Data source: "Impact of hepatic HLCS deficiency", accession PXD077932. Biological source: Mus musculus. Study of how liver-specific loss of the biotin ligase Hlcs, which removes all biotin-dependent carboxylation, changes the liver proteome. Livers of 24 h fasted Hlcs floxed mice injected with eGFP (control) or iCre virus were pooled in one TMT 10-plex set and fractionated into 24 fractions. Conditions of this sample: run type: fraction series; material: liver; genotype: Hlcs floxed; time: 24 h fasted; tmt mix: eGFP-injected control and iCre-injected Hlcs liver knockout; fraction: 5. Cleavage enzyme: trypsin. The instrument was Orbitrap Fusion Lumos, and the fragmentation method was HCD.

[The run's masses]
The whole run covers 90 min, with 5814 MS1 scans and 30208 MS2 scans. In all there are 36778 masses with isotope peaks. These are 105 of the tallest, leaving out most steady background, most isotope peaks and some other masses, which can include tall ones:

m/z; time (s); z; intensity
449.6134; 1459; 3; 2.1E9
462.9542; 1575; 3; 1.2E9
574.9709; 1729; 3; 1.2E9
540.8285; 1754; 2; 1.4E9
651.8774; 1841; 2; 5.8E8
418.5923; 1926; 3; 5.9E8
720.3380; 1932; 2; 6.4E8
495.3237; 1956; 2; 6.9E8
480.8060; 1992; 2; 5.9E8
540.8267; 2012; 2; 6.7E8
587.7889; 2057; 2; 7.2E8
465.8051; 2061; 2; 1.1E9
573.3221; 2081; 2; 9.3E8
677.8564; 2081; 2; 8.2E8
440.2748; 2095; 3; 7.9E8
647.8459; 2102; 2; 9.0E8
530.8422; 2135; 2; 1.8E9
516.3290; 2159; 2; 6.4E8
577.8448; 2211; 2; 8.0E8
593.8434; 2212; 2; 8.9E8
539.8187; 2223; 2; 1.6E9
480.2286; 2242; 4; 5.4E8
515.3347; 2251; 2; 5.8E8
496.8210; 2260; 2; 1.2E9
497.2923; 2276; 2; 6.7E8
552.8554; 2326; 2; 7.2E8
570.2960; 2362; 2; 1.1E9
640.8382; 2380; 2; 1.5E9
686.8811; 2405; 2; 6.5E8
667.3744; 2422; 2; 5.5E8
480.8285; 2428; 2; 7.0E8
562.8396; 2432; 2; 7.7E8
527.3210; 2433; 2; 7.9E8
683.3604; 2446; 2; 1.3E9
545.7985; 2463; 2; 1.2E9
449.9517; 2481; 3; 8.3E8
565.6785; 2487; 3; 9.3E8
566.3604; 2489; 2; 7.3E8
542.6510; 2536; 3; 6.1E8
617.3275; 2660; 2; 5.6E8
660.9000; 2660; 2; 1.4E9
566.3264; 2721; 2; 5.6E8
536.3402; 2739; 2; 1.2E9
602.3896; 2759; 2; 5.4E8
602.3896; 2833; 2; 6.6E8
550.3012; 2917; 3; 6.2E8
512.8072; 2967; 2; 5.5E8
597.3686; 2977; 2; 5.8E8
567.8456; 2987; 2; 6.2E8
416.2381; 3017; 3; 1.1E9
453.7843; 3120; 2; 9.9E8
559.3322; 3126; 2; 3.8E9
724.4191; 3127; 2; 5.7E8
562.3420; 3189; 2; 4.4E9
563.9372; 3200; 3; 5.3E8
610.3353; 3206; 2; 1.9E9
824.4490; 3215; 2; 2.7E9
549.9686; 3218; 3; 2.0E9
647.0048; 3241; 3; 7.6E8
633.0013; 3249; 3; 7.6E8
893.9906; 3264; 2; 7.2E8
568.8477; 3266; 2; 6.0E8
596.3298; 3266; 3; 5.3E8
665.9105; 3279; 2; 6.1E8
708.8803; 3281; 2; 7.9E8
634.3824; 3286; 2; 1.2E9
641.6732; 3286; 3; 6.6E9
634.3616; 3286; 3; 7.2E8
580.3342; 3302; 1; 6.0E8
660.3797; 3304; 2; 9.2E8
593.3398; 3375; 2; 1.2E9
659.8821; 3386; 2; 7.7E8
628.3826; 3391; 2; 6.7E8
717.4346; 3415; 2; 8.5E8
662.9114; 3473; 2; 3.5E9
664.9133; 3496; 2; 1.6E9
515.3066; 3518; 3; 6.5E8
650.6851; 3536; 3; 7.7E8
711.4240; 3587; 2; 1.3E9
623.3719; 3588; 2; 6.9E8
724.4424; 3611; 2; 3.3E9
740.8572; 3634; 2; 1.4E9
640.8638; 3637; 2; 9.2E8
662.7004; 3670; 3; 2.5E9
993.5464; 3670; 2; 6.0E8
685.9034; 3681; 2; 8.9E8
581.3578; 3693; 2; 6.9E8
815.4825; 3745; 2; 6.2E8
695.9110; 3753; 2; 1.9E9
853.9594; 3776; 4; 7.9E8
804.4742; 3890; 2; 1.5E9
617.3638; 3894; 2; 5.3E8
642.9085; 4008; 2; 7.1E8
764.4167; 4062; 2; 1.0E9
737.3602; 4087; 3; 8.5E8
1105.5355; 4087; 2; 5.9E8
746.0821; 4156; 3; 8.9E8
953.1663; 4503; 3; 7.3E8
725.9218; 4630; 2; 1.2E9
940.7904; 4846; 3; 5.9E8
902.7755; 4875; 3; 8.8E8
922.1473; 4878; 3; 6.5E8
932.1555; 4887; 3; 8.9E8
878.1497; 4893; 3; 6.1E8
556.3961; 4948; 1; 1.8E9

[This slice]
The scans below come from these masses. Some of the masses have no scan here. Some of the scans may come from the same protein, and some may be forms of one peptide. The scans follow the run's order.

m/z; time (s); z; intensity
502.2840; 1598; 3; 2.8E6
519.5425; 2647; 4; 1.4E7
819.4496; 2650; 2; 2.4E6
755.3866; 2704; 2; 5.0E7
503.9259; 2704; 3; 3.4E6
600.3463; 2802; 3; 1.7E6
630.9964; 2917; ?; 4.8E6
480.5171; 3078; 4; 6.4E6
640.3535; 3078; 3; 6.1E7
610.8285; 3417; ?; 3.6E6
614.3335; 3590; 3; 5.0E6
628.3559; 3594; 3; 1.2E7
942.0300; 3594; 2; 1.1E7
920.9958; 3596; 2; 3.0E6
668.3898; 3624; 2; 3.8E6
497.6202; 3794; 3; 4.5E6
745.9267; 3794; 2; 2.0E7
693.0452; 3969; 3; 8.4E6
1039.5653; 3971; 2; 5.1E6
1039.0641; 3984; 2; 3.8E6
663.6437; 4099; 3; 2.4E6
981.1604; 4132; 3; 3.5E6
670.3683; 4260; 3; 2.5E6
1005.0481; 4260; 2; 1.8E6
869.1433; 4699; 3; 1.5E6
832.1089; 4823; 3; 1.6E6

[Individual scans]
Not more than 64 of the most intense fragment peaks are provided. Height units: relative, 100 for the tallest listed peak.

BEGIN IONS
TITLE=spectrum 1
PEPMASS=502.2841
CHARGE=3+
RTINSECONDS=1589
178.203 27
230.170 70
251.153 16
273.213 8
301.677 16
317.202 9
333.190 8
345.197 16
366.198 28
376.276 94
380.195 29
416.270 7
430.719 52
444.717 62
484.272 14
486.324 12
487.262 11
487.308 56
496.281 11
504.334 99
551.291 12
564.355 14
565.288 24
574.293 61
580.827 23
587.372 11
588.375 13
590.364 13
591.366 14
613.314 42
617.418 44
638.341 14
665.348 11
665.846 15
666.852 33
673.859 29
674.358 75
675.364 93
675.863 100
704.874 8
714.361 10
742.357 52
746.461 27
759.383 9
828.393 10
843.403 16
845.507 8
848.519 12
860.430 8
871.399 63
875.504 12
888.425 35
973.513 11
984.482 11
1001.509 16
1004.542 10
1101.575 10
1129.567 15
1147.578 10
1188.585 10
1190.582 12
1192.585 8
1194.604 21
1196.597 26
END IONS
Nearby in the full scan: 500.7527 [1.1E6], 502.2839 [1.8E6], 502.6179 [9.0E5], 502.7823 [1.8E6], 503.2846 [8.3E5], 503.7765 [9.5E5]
Matches:
#1 (tmt)-DREEEIQK(tmt): 99%
Source protein: Golgin subfamily A member 5 (Golga5, Q9QYE6)
What each peak is: 504.334 [y2], 376.276 [y1], 230.170 [intact tag], 871.399 [b5-NH3], 444.717 [b5^2+], 487.308 [y2-NH3], 742.357 [b4-NH3], 617.418 [y3], 613.314 [b3-NH3], 888.425 [b5], 380.195 [b4^2+], 746.461 [y4], 565.288 [b7^2+], 580.827 [y7^2+], 251.153 [b2^2+], 1001.509 [b6], 345.197 [b1], 1129.567 [b7], 484.272 [b2-NH3], 875.504 [y5], 486.324 [y2-H2O], 984.482 [b6-NH3], 973.513 [a6], 496.281 [p-H2O^3+], 1004.542 [y6], 1101.575 [a7], 759.383 [b4], 317.202 [a1], 860.430 [a5]

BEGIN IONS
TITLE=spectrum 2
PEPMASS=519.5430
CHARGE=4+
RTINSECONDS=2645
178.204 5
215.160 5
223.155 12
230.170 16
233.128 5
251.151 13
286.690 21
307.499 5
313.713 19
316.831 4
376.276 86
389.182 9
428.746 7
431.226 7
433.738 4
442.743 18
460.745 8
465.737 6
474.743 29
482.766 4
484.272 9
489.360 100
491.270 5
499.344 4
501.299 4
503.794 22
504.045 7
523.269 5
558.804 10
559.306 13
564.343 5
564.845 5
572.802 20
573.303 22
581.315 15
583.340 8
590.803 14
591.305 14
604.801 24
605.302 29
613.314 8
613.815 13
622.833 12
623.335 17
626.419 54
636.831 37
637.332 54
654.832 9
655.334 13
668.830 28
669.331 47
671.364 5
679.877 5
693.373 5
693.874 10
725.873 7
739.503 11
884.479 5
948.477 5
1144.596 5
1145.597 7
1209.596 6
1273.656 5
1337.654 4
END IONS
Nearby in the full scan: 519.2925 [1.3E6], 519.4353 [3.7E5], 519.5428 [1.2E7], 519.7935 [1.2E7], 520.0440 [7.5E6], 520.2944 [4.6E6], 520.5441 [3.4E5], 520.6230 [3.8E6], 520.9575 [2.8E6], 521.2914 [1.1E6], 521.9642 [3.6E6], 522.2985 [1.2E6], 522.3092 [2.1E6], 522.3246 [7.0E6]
Matches:
#1 (tmt)-RDVM(ox)NSPYQIHIK(tmt): 99%
Source protein: Bile acid-CoA:amino acid N-acyltransferase (Baat, Q91X34)
What each peak is: 489.360 [y2], 376.276 [y1], 626.419 [y3], 474.743 [b6^2+], 605.302 [b8^2+ iso1], 668.830 [b9^2+], 604.801 [b8^2+], 313.713 [y3^2+], 230.170 [intact tag], 251.151 [b2^2+], 739.503 [y4], 389.182 [int. PYQ], 484.272 [b2-NH3], 583.340 [b3-NH3], 431.226 [b5^2+], 1145.597 [b8-CH4SO iso1], 465.737 [b6-H2O^2+], 564.845 [y7^2+ iso1], 884.479 [b6-CH4SO], 1144.596 [b8-CH4SO], 523.269 [b7^2+], 564.343 [y7^2+], 948.477 [b6], 501.299 [b2]

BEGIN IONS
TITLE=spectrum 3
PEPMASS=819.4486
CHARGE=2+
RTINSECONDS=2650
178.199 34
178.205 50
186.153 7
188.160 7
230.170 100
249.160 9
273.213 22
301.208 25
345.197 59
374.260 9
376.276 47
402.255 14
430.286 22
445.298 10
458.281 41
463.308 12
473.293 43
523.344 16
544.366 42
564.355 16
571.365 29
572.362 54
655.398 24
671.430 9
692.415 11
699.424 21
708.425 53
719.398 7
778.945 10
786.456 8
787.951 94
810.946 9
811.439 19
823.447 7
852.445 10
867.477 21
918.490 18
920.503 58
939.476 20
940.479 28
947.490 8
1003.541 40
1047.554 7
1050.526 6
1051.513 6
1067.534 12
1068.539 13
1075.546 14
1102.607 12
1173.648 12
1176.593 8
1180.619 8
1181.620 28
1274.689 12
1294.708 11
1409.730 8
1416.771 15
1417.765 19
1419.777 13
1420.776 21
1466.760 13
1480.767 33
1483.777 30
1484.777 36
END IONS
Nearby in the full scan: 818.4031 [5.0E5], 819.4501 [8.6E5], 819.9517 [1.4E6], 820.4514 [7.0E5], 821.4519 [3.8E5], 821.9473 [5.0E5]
Matches:
#1 (tmt)-DILQSC(cam)QTSK(tmt): 99%
Source protein: Multiple inositol polyphosphate phosphatase 1 (Minpp1, Q9Z2L6)
What each peak is: 230.170 [intact tag], 345.197 [b1], 376.276 [y1], 458.281 [b2], 571.365 [b3], 430.286 [a2], 699.424 [b4], 939.476 [y6], 564.355 [y3], 1068.539 [y7 iso1], 463.308 [y2], 1067.534 [y7], 692.415 [y4], 445.298 [y2-H2O], 852.445 [y5], 671.430 [a4], 786.456 [b5], 1180.619 [y8]
Looks chimeric with: (tmt)-ATAVM(ox)PDGQFK(tmt) (2+), giving 402.255 [b2], 473.293 [b3], 523.344 [y2], 572.362 [b4], 708.425 [y4], 719.398 [b5], 823.447 [y5], 920.503 [y6]

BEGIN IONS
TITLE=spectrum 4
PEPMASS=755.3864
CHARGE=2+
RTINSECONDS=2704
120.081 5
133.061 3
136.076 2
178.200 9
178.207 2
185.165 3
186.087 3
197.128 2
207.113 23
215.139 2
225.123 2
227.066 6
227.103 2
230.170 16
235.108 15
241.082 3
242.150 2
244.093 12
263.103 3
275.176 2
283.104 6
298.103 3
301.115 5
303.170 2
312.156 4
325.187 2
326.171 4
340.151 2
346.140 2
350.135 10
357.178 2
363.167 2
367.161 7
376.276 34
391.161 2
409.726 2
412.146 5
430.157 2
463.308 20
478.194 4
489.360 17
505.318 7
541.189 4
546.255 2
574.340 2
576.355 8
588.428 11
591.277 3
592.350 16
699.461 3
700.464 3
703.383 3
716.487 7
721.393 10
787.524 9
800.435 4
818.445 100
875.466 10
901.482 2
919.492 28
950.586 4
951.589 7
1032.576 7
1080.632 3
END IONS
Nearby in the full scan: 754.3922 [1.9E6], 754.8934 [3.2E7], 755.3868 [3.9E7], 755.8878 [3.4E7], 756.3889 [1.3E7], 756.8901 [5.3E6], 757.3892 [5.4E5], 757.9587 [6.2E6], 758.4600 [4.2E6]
Matches:
#1 SFDQLTPEESK(tmt): 99%
Source protein: Calumenin (Calu, O35887)
What each peak is: 818.445 [y5], 376.276 [y1], 919.492 [y6], 207.113 [a2], 463.308 [y2], 592.350 [y3], 230.170 [intact tag], 235.108 [b2], 244.093 [int. DQ], 350.135 [b3], 721.393 [y4], 1032.576 [y7], 120.081 [immonium F], 478.194 [b4], 800.435 [y5-H2O], 703.383 [y4-H2O], 263.103 [int. FD], 591.277 [b5], 574.340 [y3-H2O], 391.161 [int. FDQ], 215.139 [int. LT], 409.726 [y5^2+], 357.178 [int. DQL], 227.103 [int. PE], 242.150 [int. QL], 901.482 [y6-H2O], 197.128 [int. LT-H2O]

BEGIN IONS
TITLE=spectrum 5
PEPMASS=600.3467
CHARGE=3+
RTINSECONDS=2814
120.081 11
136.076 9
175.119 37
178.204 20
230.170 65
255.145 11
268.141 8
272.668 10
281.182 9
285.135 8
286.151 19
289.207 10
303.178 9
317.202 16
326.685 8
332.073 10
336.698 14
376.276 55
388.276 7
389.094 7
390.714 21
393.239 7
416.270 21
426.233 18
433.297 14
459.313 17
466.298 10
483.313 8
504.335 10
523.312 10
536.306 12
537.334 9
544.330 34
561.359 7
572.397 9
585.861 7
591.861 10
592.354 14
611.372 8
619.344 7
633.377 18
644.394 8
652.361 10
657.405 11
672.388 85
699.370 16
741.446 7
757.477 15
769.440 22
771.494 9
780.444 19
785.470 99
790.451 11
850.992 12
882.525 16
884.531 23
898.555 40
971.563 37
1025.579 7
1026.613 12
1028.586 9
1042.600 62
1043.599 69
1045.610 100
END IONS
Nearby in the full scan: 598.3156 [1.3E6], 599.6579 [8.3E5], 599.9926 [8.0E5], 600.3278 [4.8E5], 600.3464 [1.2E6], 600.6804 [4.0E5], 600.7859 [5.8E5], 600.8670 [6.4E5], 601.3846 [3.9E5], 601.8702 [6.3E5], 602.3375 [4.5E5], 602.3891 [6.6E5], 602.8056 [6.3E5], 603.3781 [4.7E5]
Matches:
#1 (tmt)-VHAN(deam)QAIAQLM(ox)K(tmt): 65%
Source protein: Bile acid-CoA:amino acid N-acyltransferase (Baat, Q91X34), if the peptide is right
What each peak is: 230.170 [intact tag], 376.276 [y1], 390.714 [b5^2+], 426.233 [b6^2+], 459.313 [y2-CH4SO], 652.361 [b4], 523.312 [y2], 466.298 [b2], 572.397 [y3-CH4SO], 771.494 [y5-CH4SO], 537.334 [b3], 326.685 [b4^2+]

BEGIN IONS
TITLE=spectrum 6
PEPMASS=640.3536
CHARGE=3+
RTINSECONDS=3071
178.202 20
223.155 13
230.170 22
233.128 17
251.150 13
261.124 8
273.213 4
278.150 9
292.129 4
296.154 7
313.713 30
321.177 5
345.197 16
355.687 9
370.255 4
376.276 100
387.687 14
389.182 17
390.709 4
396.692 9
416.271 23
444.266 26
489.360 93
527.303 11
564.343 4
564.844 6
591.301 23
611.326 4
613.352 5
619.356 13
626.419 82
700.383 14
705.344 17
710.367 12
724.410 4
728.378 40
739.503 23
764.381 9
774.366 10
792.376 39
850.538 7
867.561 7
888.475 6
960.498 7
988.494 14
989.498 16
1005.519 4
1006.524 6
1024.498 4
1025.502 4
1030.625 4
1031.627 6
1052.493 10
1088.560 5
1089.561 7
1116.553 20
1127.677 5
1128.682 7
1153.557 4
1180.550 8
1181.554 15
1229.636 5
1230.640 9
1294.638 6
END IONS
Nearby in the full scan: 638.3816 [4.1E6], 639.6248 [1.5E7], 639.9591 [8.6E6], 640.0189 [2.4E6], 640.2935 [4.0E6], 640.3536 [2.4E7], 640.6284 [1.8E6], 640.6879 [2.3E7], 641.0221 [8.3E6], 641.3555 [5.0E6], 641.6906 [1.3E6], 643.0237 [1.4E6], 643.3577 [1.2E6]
Against scan 2, the neutral mass is about 156.10 Da lighter. Shared peaks include scan 2's y1, y2, y3, y3^2+, y4 and y7^2+. Moved by the same mass: that scan's b2 to 345.197 (b1 here), b6 to 792.376 (b5 here).
Matches:
#1 (tmt)-DVM(ox)NSPYQIHIK(tmt): 99%
Source protein: Bile acid-CoA:amino acid N-acyltransferase (Baat, Q91X34)
What each peak is: 376.276 [y1], 489.360 [y2], 626.419 [y3], 728.378 [b5-CH4SO], 792.376 [b5], 313.713 [y3^2+], 444.266 [b2], 591.301 [b3], 739.503 [y4], 416.271 [a2], 230.170 [intact tag], 1116.553 [b8-CH4SO], 233.128 [int. PY-CO], 705.344 [b4], 389.182 [int. PYQ], 345.197 [b1], 989.498 [b7-CH4SO iso1], 988.494 [b7-CH4SO], 251.150 [int. IH], 223.155 [int. IH-CO], 527.303 [b3-CH4SO], 1052.493 [b7], 774.366 [b5-H2O], 764.381 [a5], 261.124 [int. PY], 1180.550 [b8], 850.538 [y5-NH3], 1128.682 [y7 iso1], 867.561 [y5], 1127.677 [y7], 1229.636 [b9-CH4SO], 370.255 [y4^2+], 292.129 [int. YQ], 1030.625 [y6], 1025.502 [a7 iso1], 1024.498 [a7], 564.343 [y7^2+]

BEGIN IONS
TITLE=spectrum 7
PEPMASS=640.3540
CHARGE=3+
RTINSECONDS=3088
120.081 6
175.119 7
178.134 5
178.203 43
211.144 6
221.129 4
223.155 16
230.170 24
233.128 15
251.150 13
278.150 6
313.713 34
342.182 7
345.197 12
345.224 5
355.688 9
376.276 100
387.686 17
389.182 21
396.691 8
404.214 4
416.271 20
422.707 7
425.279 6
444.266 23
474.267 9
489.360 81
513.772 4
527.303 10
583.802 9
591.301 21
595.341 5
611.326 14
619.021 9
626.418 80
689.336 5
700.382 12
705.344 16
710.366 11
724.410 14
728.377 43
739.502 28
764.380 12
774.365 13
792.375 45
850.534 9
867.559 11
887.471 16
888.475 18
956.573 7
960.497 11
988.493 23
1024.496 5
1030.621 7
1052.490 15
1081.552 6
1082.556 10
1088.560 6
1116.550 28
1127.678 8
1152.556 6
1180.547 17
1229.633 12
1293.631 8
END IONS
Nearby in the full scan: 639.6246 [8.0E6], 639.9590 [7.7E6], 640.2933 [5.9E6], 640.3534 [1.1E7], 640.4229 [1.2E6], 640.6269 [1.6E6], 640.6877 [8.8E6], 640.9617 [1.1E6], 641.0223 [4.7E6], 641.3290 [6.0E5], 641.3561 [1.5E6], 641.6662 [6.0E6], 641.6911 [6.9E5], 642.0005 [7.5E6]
Same precursor as scan 6 and at about the same time. Recurring here: scan 6's y1, y2, y3, y3^2+, y4, y5, y6 and y7.
Matches:
#1 (tmt)-DVM(ox)NSPYQIHIK(tmt): 99%
Source protein: Bile acid-CoA:amino acid N-acyltransferase (Baat, Q91X34)
What each peak is: 376.276 [y1], 489.360 [y2], 626.418 [y3], 792.375 [b5], 728.377 [b5-CH4SO], 313.713 [y3^2+], 1116.550 [b8-CH4SO], 739.502 [y4], 230.170 [intact tag], 444.266 [b2], 988.493 [b7-CH4SO], 389.182 [int. PYQ], 591.301 [b3], 416.271 [a2], 1180.547 [b8], 705.344 [b4], 223.155 [int. IH-CO], 1052.490 [b7], 774.365 [b5-H2O], 251.150 [int. IH], 764.380 [a5], 345.197 [b1], 1229.633 [b9-CH4SO], 867.559 [y5], 527.303 [b3-CH4SO], 850.534 [y5-NH3], 619.021 [p-CH4SO^3+], 1293.631 [b9], 1127.678 [y7], 1030.621 [y6], 1152.556 [a8], 1024.496 [a7]

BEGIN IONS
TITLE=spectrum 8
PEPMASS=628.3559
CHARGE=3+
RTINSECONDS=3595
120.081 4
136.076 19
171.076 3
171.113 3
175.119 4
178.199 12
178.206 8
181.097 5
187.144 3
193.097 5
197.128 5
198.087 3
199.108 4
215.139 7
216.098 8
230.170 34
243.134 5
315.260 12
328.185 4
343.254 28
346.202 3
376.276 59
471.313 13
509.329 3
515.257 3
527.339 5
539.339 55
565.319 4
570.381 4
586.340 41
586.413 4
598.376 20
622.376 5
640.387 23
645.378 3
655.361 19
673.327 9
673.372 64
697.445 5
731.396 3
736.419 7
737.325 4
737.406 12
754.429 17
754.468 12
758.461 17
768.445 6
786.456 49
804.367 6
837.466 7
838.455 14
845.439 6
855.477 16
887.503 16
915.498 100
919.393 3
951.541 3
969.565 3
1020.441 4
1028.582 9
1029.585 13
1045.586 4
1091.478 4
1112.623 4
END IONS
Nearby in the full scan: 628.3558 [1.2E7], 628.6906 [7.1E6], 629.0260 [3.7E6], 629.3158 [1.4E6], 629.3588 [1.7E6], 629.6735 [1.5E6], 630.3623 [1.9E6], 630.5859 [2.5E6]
Matches:
#1 (tmt)-IQDSLEITNTYK(tmt): 99%
Source protein: Long-chain fatty acid transport protein 5 (Slc27a5, Q4LDG0)
What each peak is: 915.498 [b6], 673.372 [b4], 376.276 [y1], 539.339 [y2], 786.456 [b5], 586.340 [b3], 230.170 [intact tag], 343.254 [b1], 640.387 [y3], 136.076 [immonium Y], 655.361 [b4-H2O], 758.461 [a5], 754.429 [y4], 887.503 [a6], 855.477 [y5], 838.455 [y5-NH3], 471.313 [b2], 315.260 [a1], 737.406 [y4-NH3], 1028.582 [b7], 216.098 [int. TN], 215.139 [int. IT], 736.419 [y4-H2O], 837.466 [y5-H2O], 768.445 [b5-H2O], 243.134 [int. LE], 197.128 [int. IT-H2O], 622.376 [y3-H2O], 187.144 [int. IT-CO], 645.378 [a4], 198.087 [int. TN-H2O], 951.541 [y6-NH3]

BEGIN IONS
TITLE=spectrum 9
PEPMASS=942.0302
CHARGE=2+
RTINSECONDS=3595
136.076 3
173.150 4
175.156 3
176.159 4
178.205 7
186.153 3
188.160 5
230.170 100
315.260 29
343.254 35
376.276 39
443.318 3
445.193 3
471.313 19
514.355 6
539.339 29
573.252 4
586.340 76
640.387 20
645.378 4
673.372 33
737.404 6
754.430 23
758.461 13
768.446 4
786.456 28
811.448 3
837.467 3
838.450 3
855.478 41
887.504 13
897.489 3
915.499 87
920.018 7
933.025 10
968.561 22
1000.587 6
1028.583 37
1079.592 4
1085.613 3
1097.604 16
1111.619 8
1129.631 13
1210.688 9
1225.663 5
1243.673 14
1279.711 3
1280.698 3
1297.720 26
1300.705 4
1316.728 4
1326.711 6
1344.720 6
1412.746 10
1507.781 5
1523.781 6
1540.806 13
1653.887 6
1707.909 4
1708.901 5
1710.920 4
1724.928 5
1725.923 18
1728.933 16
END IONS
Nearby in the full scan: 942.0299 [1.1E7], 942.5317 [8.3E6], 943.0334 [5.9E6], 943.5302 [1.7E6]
Same neutral mass as scan 8, in a different charge state and at about the same time. Recurring here: that scan's b5, b6, b7, y1, y2, y3, y4 and y5.
Matches:
#1 (tmt)-IQDSLEITNTYK(tmt): 99%
Source protein: Long-chain fatty acid transport protein 5 (Slc27a5, Q4LDG0)
What each peak is: 230.170 [intact tag], 915.499 [b6], 586.340 [b3], 855.478 [y5], 376.276 [y1], 1028.583 [b7], 343.254 [b1], 673.372 [b4], 539.339 [y2], 315.260 [a1], 786.456 [b5], 1297.720 [y9], 754.430 [y4], 968.561 [y6], 640.387 [y3], 471.313 [b2], 1097.604 [y7], 1243.673 [b9], 1540.806 [y11], 758.461 [a5], 887.504 [a6], 1129.631 [b8], 933.025 [p-H2O^2+], 1412.746 [y10], 1210.688 [y8], 1111.619 [b8-H2O], 1344.720 [b10], 1000.587 [a7], 737.404 [y4-NH3], 1326.711 [b10-H2O], 1523.781 [y11-NH3], 1507.781 [b11], 1225.663 [b9-H2O], 645.378 [a4], 1079.592 [y7-H2O], 1316.728 [a10], 768.446 [b5-H2O], 1279.711 [y9-H2O], 837.467 [y5-H2O], 1280.698 [y9-NH3], 445.193 [int. DSLE], 136.076 [immonium Y], 838.450 [y5-NH3], 897.489 [b6-H2O], 443.318 [a2]

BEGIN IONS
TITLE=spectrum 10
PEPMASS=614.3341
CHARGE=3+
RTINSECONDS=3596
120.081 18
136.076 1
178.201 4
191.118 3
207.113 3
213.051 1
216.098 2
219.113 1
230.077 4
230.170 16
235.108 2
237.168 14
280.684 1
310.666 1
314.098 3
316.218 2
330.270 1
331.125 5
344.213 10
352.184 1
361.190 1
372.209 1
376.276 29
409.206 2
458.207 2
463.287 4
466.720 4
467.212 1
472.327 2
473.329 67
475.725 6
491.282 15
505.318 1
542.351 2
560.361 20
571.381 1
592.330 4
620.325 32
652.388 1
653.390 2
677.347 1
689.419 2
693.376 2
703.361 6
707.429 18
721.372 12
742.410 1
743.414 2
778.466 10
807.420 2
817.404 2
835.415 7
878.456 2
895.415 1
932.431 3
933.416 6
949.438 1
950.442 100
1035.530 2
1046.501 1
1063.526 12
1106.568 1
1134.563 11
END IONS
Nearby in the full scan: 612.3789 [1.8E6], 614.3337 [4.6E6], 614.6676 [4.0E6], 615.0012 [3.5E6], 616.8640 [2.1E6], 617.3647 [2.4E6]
Matches:
#1 (tmt)-NFETNDLAFSPK(tmt): 99%
Source protein: 2-Hydroxyacid oxidase 1 (Hao1, Q9WU19)
What each peak is: 950.442 [b6], 473.329 [y2], 620.325 [b3], 376.276 [y1], 560.361 [y3], 707.429 [y4], 120.081 [immonium F], 230.170 [intact tag], 491.282 [b2], 237.168 [y2^2+], 721.372 [b4], 1063.526 [b7], 1134.563 [b8], 778.466 [y5], 344.213 [b1], 835.415 [b5], 933.416 [b6-NH3], 703.361 [b4-H2O], 331.125 [int. TND], 592.330 [a3], 463.287 [a2], 230.077 [int. ND], 932.431 [b6-H2O], 207.113 [int. FS-CO], 191.118 [int. AF-CO], 542.351 [y3-H2O], 689.419 [y4-H2O], 1035.530 [a7], 216.098 [int. TN], 235.108 [int. FS], 817.404 [b5-H2O], 316.218 [a1], 807.420 [a5], 693.376 [a4], 1046.501 [b7-NH3], 219.113 [int. AF], 1106.568 [a8], 280.684 [y3^2+]

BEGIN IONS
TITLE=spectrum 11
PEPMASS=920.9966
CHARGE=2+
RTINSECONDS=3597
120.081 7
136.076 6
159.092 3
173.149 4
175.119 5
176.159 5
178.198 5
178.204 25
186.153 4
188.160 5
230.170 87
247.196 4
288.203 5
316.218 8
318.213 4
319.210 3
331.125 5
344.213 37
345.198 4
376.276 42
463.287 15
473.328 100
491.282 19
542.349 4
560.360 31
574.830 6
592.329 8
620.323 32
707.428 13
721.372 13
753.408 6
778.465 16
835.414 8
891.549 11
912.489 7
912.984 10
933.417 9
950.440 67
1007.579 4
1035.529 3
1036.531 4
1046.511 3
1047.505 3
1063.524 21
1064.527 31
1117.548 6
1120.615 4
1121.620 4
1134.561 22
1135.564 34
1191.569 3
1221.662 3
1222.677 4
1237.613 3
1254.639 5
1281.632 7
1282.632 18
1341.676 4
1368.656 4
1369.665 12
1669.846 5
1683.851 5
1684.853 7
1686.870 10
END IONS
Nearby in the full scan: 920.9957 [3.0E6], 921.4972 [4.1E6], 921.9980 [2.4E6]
The same neutral mass as scan 10, at another charge and at about the same time. Recurring here: scan 10's b6, b7, b8, y1, y2, y3, y4 and y5.
Matches:
#1 (tmt)-NFETNDLAFSPK(tmt): 99%
Source protein: 2-Hydroxyacid oxidase 1 (Hao1, Q9WU19)
What each peak is: 473.328 [y2], 230.170 [intact tag], 950.440 [b6], 376.276 [y1], 344.213 [b1], 620.323 [b3], 560.360 [y3], 1134.561 [b8], 1063.524 [b7], 491.282 [b2], 778.465 [y5], 463.287 [a2], 721.372 [b4], 707.428 [y4], 891.549 [y6], 912.984 [p-NH3^2+ iso1], 933.417 [b6-NH3], 835.414 [b5], 316.218 [a1], 592.329 [a3], 120.081 [immonium F], 912.489 [p-NH3^2+], 1281.632 [b9], 331.125 [int. TND], 1121.620 [y8 iso1], 1368.656 [b10], 1036.531 [a7 iso1], 1120.615 [y8], 542.349 [y3-H2O], 1221.662 [y9], 1035.529 [a7]

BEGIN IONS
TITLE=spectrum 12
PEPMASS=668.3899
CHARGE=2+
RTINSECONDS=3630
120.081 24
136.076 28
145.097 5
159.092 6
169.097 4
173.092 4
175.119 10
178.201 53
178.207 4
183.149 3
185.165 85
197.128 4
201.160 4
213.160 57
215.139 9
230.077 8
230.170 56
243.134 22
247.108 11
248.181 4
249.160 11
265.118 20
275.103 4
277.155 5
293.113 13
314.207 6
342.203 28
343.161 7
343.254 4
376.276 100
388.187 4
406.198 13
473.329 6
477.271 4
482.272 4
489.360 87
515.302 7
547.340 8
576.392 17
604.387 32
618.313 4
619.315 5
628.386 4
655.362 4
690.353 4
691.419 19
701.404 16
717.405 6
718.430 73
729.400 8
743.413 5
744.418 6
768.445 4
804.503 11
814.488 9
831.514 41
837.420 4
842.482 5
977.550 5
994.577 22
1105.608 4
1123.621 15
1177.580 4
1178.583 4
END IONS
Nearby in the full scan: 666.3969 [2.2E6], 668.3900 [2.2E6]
Matches:
#1 VLEYLNDLK(tmt): 99%
Source protein: Multiple inositol polyphosphate phosphatase 1 (Minpp1, Q9Z2L6)
What each peak is: 376.276 [y1], 489.360 [y2], 185.165 [a2], 718.430 [y4], 213.160 [b2], 230.170 [intact tag], 831.514 [y5], 604.387 [y3], 136.076 [immonium Y], 342.203 [b3], 994.577 [y6], 243.134 [int. LE], 265.118 [int. EY-CO], 701.404 [y4-NH3], 1123.621 [y7], 293.113 [int. EY], 406.198 [int. LEY], 249.160 [int. YL-CO], 814.488 [y5-NH3], 215.139 [int. LE-CO], 230.077 [int. ND], 343.161 [int. LND], 314.207 [a3], 277.155 [int. YL], 977.550 [y6-NH3], 388.187 [int. LEY-H2O], 275.103 [int. EY-H2O], 1105.608 [y7-H2O]

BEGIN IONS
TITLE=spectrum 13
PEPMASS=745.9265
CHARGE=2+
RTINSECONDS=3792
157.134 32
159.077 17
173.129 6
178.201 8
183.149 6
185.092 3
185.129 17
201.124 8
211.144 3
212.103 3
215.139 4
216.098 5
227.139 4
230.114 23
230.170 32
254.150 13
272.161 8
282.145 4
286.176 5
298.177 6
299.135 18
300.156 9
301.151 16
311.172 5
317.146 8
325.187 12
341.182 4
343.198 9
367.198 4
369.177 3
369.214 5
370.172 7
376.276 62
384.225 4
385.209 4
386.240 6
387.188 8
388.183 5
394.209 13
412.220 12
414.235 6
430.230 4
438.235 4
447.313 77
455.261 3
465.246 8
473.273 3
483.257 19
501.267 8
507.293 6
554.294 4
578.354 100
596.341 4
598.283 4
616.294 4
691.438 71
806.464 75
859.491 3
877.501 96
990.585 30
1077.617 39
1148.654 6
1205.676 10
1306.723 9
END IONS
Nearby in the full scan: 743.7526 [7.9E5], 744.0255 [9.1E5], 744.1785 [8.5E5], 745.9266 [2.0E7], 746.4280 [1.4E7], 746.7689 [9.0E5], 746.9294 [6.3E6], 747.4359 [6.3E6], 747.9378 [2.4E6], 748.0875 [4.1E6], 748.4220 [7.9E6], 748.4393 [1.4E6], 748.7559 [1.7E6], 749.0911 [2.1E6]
Matches:
#1 AITGASLADIMAK(tmt): 99%
Source protein: Large ribosomal subunit protein eL24 (Rpl24, Q8BP67)
What each peak is: 578.354 [y3], 877.501 [y6], 447.313 [y2], 806.464 [y5], 691.438 [y4], 376.276 [y1], 1077.617 [y8], 157.134 [a2], 230.170 [intact tag], 990.585 [y7], 230.114 [int. TGA], 483.257 [b6-H2O], 159.077 [int. TG], 185.129 [b2], 254.150 [int. ITG-H2O], 325.187 [b4-H2O], 1205.676 [y10], 300.156 [int. LAD], 1306.723 [y11], 343.198 [b4], 272.161 [int. ITG], 387.188 [int. SLAD], 501.267 [b6], 201.124 [int. SL], 317.146 [int. TGAS], 1148.654 [y9], 414.235 [b5], 386.240 [a5], 173.129 [int. SL-CO], 286.176 [b3], 216.098 [int. GAS], 215.139 [int. IT], 596.341 [b7-H2O], 212.103 [int. TGA-H2O], 859.491 [y6-H2O], 473.273 [a6]

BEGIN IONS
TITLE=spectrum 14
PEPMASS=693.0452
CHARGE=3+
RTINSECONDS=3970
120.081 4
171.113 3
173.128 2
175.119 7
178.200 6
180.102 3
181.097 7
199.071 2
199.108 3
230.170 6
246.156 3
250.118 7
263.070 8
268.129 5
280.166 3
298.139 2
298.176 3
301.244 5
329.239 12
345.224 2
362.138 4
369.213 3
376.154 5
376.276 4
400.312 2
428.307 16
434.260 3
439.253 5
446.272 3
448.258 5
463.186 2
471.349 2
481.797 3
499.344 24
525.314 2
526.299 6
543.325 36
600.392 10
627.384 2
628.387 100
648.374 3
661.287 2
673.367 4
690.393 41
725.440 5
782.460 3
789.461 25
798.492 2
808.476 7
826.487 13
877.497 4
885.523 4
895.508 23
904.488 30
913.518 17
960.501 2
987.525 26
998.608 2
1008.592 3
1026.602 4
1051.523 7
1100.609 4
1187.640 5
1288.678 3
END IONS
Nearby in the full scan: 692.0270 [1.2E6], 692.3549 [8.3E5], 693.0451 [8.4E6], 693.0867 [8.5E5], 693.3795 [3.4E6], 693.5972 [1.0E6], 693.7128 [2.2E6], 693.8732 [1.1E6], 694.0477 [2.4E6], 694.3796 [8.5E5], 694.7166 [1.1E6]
Matches:
#1 (tmt)-VVAEPTSLM(ox)DVFPTVAR: 99%
Source protein: Steryl-sulfatase (Sts, P50427)
What each peak is: 628.387 [b4], 690.393 [y6], 543.325 [y5], 904.488 [y8], 987.525 [y9-CH4SO], 789.461 [y7], 499.344 [b3], 895.508 [b7-H2O], 913.518 [b7], 428.307 [b2], 826.487 [b6], 329.239 [b1], 600.392 [a4], 263.070 [int. M(ox)D], 175.119 [y1], 808.476 [b6-H2O], 181.097 [int. PT-H2O], 1051.523 [y9], 230.170 [intact tag], 526.299 [y5-NH3], 1187.640 [y11-CH4SO], 725.440 [b5], 376.154 [int. LM(ox)D], 301.244 [a1], 885.523 [a7], 673.367 [y6-NH3], 1026.602 [b8], 1100.609 [y10-CH4SO], 120.081 [immonium F], 362.138 [int. M(ox)DV], 1008.592 [b8-H2O], 246.156 [y2], 280.166 [int. PTV-H2O], 446.272 [y4], 171.113 [int. VA], 298.176 [int. PTV], 369.213 [int. PTVA], 199.108 [int. PT], 798.492 [a6], 298.139 [int. AEP], 400.312 [a2], 661.287 [int. PTSLM(ox)D], 345.224 [y3], 463.186 [int. SLM(ox)D], 998.608 [a8], 525.314 [y5-H2O], 471.349 [a3]

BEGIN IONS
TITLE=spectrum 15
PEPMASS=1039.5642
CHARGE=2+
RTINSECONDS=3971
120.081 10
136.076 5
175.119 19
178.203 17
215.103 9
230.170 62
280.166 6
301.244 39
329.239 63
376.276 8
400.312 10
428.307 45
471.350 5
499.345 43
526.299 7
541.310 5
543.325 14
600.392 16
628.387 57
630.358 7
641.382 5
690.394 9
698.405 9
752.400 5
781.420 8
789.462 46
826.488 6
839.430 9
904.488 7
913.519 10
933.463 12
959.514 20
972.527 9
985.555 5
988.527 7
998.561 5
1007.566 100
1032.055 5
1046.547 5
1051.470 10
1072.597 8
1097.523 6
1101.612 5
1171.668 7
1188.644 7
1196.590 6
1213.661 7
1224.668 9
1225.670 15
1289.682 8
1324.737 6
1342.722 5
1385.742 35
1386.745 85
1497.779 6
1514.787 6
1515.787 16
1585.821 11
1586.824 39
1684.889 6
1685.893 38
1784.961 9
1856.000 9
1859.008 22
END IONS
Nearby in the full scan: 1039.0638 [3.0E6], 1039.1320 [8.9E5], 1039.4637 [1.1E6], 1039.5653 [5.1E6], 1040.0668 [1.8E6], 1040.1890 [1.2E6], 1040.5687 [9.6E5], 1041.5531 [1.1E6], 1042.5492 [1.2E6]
Matches:
#1 (tmt)-VVAEPTSLM(ox)DVFPTVAR via the M+1 peak: 99%
Source protein: Steryl-sulfatase (Sts, P50427)
What each peak is: 1386.745 [y13-CH4SO iso1], 329.239 [b1], 230.170 [intact tag], 628.387 [b4], 789.462 [y7], 428.307 [b2], 499.345 [b3], 1586.824 [y15-CH4SO iso1], 301.244 [a1], 1685.893 [y16-CH4SO iso1], 1385.742 [y13-CH4SO], 175.119 [y1], 1515.787 [y14-CH4SO iso1], 600.392 [a4], 1225.670 [b10-CH4SO iso1], 543.325 [y5], 1585.821 [y15-CH4SO], 400.312 [a2], 120.081 [immonium F], 913.519 [b7], 690.394 [y6], 1224.668 [b10-CH4SO], 904.488 [y8], 526.299 [y5-NH3], 826.488 [b6], 1514.787 [y14-CH4SO], 1684.889 [y16-CH4SO], 471.350 [a3]

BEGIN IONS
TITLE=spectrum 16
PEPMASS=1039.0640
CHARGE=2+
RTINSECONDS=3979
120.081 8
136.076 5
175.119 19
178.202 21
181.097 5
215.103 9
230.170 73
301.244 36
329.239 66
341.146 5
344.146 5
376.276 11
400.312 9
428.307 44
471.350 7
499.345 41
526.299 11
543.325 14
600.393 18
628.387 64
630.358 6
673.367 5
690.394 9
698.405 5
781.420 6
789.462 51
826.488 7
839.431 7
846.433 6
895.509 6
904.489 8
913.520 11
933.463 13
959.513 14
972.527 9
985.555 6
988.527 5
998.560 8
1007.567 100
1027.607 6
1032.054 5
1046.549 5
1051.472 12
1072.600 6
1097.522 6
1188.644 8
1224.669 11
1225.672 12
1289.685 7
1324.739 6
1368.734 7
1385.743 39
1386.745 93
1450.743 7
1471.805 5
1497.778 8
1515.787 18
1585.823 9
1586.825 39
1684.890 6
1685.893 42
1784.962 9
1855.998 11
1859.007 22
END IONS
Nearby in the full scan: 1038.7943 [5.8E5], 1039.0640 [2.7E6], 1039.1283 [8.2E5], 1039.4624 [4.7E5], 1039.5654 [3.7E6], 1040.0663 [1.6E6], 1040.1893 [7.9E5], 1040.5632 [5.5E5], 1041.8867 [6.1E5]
The same neutral mass as scan 14, at another charge and at about the same time. Recurring here: scan 14's b4, b6, b7, y1, y5, y6, y7 and y8.
Matches:
#1 (tmt)-VVAEPTSLM(ox)DVFPTVAR: 99%
Source protein: Steryl-sulfatase (Sts, P50427)
What each peak is: 230.170 [intact tag], 329.239 [b1], 628.387 [b4], 789.462 [y7], 428.307 [b2], 499.345 [b3], 1385.743 [y13-CH4SO], 301.244 [a1], 175.119 [y1], 600.393 [a4], 543.325 [y5], 1225.672 [b10-CH4SO iso1], 1224.669 [b10-CH4SO], 913.520 [b7], 526.299 [y5-NH3], 400.312 [a2], 1585.823 [y15-CH4SO], 690.394 [y6], 120.081 [immonium F], 904.489 [y8], 471.350 [a3], 826.488 [b6], 1684.890 [y16-CH4SO], 895.509 [b7-H2O], 673.367 [y6-NH3]

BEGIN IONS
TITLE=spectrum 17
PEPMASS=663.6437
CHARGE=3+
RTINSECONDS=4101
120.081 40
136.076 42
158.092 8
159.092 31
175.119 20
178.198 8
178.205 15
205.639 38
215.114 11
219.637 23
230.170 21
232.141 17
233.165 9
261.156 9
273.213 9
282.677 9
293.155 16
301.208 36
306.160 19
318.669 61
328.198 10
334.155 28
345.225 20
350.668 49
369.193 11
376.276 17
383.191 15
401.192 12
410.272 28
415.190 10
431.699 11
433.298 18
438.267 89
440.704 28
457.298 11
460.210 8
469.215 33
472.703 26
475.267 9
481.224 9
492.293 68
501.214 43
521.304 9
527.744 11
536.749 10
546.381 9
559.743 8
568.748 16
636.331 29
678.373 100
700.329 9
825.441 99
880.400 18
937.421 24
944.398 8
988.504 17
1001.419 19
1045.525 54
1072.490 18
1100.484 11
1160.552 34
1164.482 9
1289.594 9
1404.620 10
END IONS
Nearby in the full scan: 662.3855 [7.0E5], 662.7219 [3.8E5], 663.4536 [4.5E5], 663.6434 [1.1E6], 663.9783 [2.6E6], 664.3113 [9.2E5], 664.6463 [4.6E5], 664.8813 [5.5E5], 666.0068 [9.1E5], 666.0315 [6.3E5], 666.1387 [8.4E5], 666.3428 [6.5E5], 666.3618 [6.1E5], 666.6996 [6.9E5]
Matches:
#1 (tmt)-AHM(ox)DEDGYFWFLGR: 99%
Source protein: Acyl-coenzyme A synthetase ACSM5, mitochondrial (Acsm5, Q8BGA8)
What each peak is: 678.373 [y5], 825.441 [y6], 438.267 [b2], 492.293 [y4], 1045.525 [y8], 350.668 [b4^2+], 501.214 [b7^2+], 136.076 [immonium Y], 120.081 [immonium F], 301.208 [b1], 1160.552 [y9], 159.092 [immonium W], 636.331 [b4-CH4SO], 334.155 [int. FW], 410.272 [a2], 472.703 [b6^2+], 937.421 [b7-CH4SO], 219.637 [b2^2+], 230.170 [intact tag], 345.225 [y3], 175.119 [y1], 1001.419 [b7], 306.160 [int. FW-CO], 880.400 [b6-CH4SO], 988.504 [y7], 232.141 [y2], 293.155 [b3^2+], 1100.484 [b8-CH4SO], 215.114 [y2-NH3], 415.190 [b5^2+], 328.198 [y3-NH3], 1404.620 [y11], 475.267 [y4-NH3], 1289.594 [y10], 481.224 [int. FWF], 521.304 [b3-CH4SO], 1164.482 [b8], 700.329 [b4], 273.213 [a1], 158.092 [y1-NH3], 944.398 [b6]

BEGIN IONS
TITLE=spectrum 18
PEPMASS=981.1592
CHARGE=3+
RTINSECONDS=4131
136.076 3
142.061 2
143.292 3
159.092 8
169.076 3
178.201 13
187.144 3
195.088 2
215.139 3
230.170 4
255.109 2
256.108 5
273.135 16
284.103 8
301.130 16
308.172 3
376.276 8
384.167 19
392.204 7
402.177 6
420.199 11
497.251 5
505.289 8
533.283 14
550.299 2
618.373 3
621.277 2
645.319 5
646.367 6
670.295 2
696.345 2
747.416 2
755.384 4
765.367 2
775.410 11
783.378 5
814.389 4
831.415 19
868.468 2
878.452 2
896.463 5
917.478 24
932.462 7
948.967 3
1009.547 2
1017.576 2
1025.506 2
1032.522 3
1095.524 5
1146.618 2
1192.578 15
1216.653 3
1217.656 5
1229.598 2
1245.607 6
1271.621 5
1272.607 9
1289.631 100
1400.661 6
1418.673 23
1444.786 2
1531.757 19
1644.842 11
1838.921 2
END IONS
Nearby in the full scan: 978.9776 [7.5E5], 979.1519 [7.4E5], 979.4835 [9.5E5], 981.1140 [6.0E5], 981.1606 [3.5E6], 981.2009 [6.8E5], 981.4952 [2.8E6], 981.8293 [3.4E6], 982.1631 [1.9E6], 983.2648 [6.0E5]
Matches:
#1 NWTLLSYPGAGHLIEPPYTPLC(cam)QASR: 99%
Source protein: Bile acid-CoA:amino acid N-acyltransferase (Baat, Q91X34)
What each peak is: 1289.631 [y11], 1418.673 [y12], 384.167 [b3-H2O], 1531.757 [y13], 831.415 [y7], 301.130 [b2], 273.135 [a2], 1192.578 [y10], 533.283 [int. PGAGHL], 1644.842 [y14], 420.199 [int. PGAGH], 1272.607 [y11-NH3], 159.092 [immonium W], 284.103 [b2-NH3], 932.462 [y8], 1400.661 [y12-H2O], 402.177 [b3], 1271.621 [y11-H2O], 645.319 [y11^2+], 497.251 [b4-H2O], 1095.524 [y9], 814.389 [y7-NH3], 308.172 [int. GHL], 1032.522 [b9], 215.139 [int. TL], 187.144 [int. TL-CO], 136.076 [immonium Y], 1838.921 [y16], 195.088 [int. GH], 621.277 [y5]

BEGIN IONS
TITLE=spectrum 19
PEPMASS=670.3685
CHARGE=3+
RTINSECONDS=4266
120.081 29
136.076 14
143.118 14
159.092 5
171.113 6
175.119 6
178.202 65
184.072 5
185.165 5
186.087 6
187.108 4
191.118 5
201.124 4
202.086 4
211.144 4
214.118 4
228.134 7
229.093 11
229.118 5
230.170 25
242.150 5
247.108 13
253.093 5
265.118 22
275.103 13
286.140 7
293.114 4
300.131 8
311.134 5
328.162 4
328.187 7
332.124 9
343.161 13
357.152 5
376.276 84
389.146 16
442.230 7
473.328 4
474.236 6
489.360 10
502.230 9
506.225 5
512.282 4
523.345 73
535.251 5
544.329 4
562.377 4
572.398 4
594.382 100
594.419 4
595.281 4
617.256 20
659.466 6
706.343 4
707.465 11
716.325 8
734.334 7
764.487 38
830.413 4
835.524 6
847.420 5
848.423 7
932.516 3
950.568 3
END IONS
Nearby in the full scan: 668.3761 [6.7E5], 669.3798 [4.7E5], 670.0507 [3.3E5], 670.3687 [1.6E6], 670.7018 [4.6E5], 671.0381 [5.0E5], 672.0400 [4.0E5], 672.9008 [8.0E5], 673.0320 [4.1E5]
Matches:
#1 EYGGLDVLVNNAGIAFK(tmt): 99%
Source protein: Carbonyl reductase [NADPH] 1 (Cbr1, P48758)
What each peak is: 594.382 [y3], 376.276 [y1], 523.345 [y2], 764.487 [y5], 120.081 [immonium F], 230.170 [intact tag], 265.118 [a2], 617.256 [b6-H2O], 389.146 [b4-H2O], 143.118 [int. GL-CO], 136.076 [immonium Y], 275.103 [b2-H2O], 343.161 [int. GGLD], 707.465 [y4], 229.093 [int. NN], 502.230 [b5-H2O], 332.124 [b3-H2O], 716.325 [b7-H2O], 300.131 [int. NNA], 328.187 [int. LDV], 286.140 [int. GLD], 228.134 [int. GGL], 734.334 [b7], 835.524 [y6], 186.087 [int. NA], 171.113 [int. GL], 242.150 [int. AGI], 229.118 [int. LD], 847.420 [b8], 357.152 [int. NNAG], 293.114 [b2], 214.118 [int. VN], 201.124 [int. LD-CO], 328.162 [int. VNN], 706.343 [a7]

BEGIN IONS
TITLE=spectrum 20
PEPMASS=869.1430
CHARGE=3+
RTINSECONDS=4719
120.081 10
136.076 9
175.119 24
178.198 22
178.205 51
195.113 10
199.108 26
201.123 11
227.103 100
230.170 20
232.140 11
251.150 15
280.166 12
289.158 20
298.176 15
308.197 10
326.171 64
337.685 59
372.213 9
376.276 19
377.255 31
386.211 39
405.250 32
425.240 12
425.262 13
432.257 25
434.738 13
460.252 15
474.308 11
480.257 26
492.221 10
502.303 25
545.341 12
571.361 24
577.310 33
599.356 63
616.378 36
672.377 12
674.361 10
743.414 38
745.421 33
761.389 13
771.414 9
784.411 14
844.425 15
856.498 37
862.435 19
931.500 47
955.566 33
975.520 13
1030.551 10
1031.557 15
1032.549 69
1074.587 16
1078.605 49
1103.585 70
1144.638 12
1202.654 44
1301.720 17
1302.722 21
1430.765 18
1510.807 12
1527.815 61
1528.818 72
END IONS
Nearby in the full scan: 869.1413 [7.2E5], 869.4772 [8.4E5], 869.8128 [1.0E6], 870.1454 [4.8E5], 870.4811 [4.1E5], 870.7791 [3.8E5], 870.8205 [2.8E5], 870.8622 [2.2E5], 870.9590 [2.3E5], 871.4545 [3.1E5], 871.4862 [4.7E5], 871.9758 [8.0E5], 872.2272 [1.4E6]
Matches:
#1 IHTQPPPPPIPEVVATWEAISLGR: 99%
Source protein: Acyl-coenzyme A synthetase ACSM5, mitochondrial (Acsm5, Q8BGA8)
What each peak is: 227.103 [int. PE], 1528.818 [y14 iso1], 1103.585 [y10], 1032.549 [y9], 326.171 [int. PEV], 599.356 [y6-NH3], 1527.815 [y14], 337.685 [b6^2+], 1078.605 [b10], 931.500 [y8], 1202.654 [y11], 386.211 [b7^2+], 743.414 [b14-NH3^2+], 616.378 [y6], 577.310 [b5], 745.421 [y7], 405.250 [int. PPPI], 199.108 [int. PE-CO], 480.257 [b4], 432.257 [y4], 502.303 [int. PPPPI], 175.119 [y1], 1302.722 [y12 iso1], 289.158 [b5^2+], 1430.765 [y13], 1301.720 [y12], 251.150 [b2], 434.738 [b8^2+], 425.240 [int. PEVV], 545.341 [y5], 201.123 [int. IS], 232.140 [y2], 308.197 [int. PPI], 674.361 [b6], 195.113 [int. PP], 771.414 [b7]

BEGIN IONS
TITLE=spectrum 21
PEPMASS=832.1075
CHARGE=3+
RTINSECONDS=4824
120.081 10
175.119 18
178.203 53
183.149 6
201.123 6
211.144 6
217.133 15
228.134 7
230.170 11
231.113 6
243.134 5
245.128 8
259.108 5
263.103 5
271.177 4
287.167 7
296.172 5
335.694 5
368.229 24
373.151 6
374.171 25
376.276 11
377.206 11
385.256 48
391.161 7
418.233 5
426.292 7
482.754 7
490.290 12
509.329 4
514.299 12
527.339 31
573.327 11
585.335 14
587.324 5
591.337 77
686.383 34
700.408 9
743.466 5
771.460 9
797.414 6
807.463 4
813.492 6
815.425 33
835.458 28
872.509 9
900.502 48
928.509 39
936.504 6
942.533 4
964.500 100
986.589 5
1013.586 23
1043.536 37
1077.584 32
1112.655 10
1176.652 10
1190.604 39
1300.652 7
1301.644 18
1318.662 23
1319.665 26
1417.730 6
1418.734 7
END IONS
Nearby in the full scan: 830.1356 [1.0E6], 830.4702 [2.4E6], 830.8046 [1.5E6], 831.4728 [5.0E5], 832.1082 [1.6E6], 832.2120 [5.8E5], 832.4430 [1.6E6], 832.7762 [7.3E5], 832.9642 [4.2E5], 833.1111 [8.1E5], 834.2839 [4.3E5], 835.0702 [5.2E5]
Matches:
#1 (tmt)-M(ox)LTPFELVQFDIETAEPLR: 99%
Source protein: Long-chain fatty acid transport protein 5 (Slc27a5, Q4LDG0)
What each peak is: 964.500 [b6], 591.337 [b3], 385.256 [y3], 900.502 [b6-CH4SO], 928.509 [y8], 1190.604 [y10], 1043.536 [y9], 686.383 [y6], 815.425 [y7], 1077.584 [b7], 527.339 [b3-CH4SO], 835.458 [b5], 1319.665 [y11 iso1], 374.171 [int. PFE], 368.229 [y3-NH3], 1318.662 [y11], 1013.586 [b7-CH4SO], 1301.644 [y11-NH3], 175.119 [y1], 217.133 [int. PF-CO], 585.335 [y5], 514.299 [y4], 490.290 [b2], 230.170 [intact tag], 377.206 [b1], 573.327 [b3-H2O], 1176.652 [b8], 120.081 [immonium F], 1112.655 [b8-CH4SO], 771.460 [b5-CH4SO], 245.128 [int. PF], 426.292 [b2-CH4SO], 1418.734 [y12 iso1], 391.161 [int. QFD], 1300.652 [y11-H2O], 228.134 [int. VQ], 183.149 [int. PL-CO], 1417.730 [y12], 936.504 [a6], 797.414 [y7-H2O], 211.144 [int. PL], 243.134 [int. EL], 263.103 [int. FD], 271.177 [y2-NH3], 807.463 [a5]

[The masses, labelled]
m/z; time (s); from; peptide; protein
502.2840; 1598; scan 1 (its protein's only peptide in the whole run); (tmt)-DREEEIQK(tmt); Golga5 (rests on one peptide)
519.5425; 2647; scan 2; (tmt)-RDVM(ox)NSPYQIHIK(tmt); Baat
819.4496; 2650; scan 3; (tmt)-DILQSC(cam)QTSK(tmt); Minpp1
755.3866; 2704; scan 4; SFDQLTPEESK(tmt); Calu
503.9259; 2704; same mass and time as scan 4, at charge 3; SFDQLTPEESK(tmt); Calu
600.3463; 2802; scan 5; (tmt)-VHAN(deam)QAIAQLM(ox)K(tmt) (uncertain); Baat, if the peptide is right
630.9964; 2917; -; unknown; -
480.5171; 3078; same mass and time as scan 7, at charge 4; (tmt)-DVM(ox)NSPYQIHIK(tmt); Baat
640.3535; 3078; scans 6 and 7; (tmt)-DVM(ox)NSPYQIHIK(tmt); Baat
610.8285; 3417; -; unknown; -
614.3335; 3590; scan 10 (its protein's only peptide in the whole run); (tmt)-NFETNDLAFSPK(tmt); Hao1 (rests on one peptide)
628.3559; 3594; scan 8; (tmt)-IQDSLEITNTYK(tmt); Slc27a5
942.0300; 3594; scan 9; (tmt)-IQDSLEITNTYK(tmt); Slc27a5
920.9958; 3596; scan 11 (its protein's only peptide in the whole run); (tmt)-NFETNDLAFSPK(tmt); Hao1 (rests on one peptide)
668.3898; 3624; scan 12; VLEYLNDLK(tmt); Minpp1
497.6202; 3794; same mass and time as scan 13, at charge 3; AITGASLADIMAK(tmt); Rpl24
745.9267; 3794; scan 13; AITGASLADIMAK(tmt); Rpl24
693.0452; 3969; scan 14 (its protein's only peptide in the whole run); (tmt)-VVAEPTSLM(ox)DVFPTVAR; Sts (rests on one peptide)
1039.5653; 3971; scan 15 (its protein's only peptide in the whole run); (tmt)-VVAEPTSLM(ox)DVFPTVAR via the M+1 peak; Sts (rests on one peptide)
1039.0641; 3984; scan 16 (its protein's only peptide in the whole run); (tmt)-VVAEPTSLM(ox)DVFPTVAR; Sts (rests on one peptide)
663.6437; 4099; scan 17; (tmt)-AHM(ox)DEDGYFWFLGR; Acsm5
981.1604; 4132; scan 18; NWTLLSYPGAGHLIEPPYTPLC(cam)QASR; Baat
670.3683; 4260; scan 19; EYGGLDVLVNNAGIAFK(tmt); Cbr1
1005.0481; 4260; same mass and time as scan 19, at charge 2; EYGGLDVLVNNAGIAFK(tmt); Cbr1
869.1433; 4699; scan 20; IHTQPPPPPIPEVVATWEAISLGR; Acsm5
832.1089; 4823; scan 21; (tmt)-M(ox)LTPFELVQFDIETAEPLR; Slc27a5

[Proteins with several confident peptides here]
- Scans 2, 6, 7 and 18: 3 peptides of Bile acid-CoA:amino acid N-acyltransferase (Baat, Q91X34). These scans cover residues 94-106 and 351-376 of its 420 residues. Scan 5 may belong here too.
- Scans 3 and 12: 2 peptides of Multiple inositol polyphosphate phosphatase 1 (Minpp1, Q9Z2L6). These scans cover residues 306-314 and 458-467 of its 481 residues.
- Scans 8, 9 and 21: 2 peptides of Long-chain fatty acid transport protein 5 (Slc27a5, Q4LDG0). These scans cover residues 459-477 and 630-641 of its 689 residues.
- Scans 17 and 20: 2 peptides of Acyl-coenzyme A synthetase ACSM5, mitochondrial (Acsm5, Q8BGA8). These scans cover residues 22-45 and 456-469 of its 578 residues.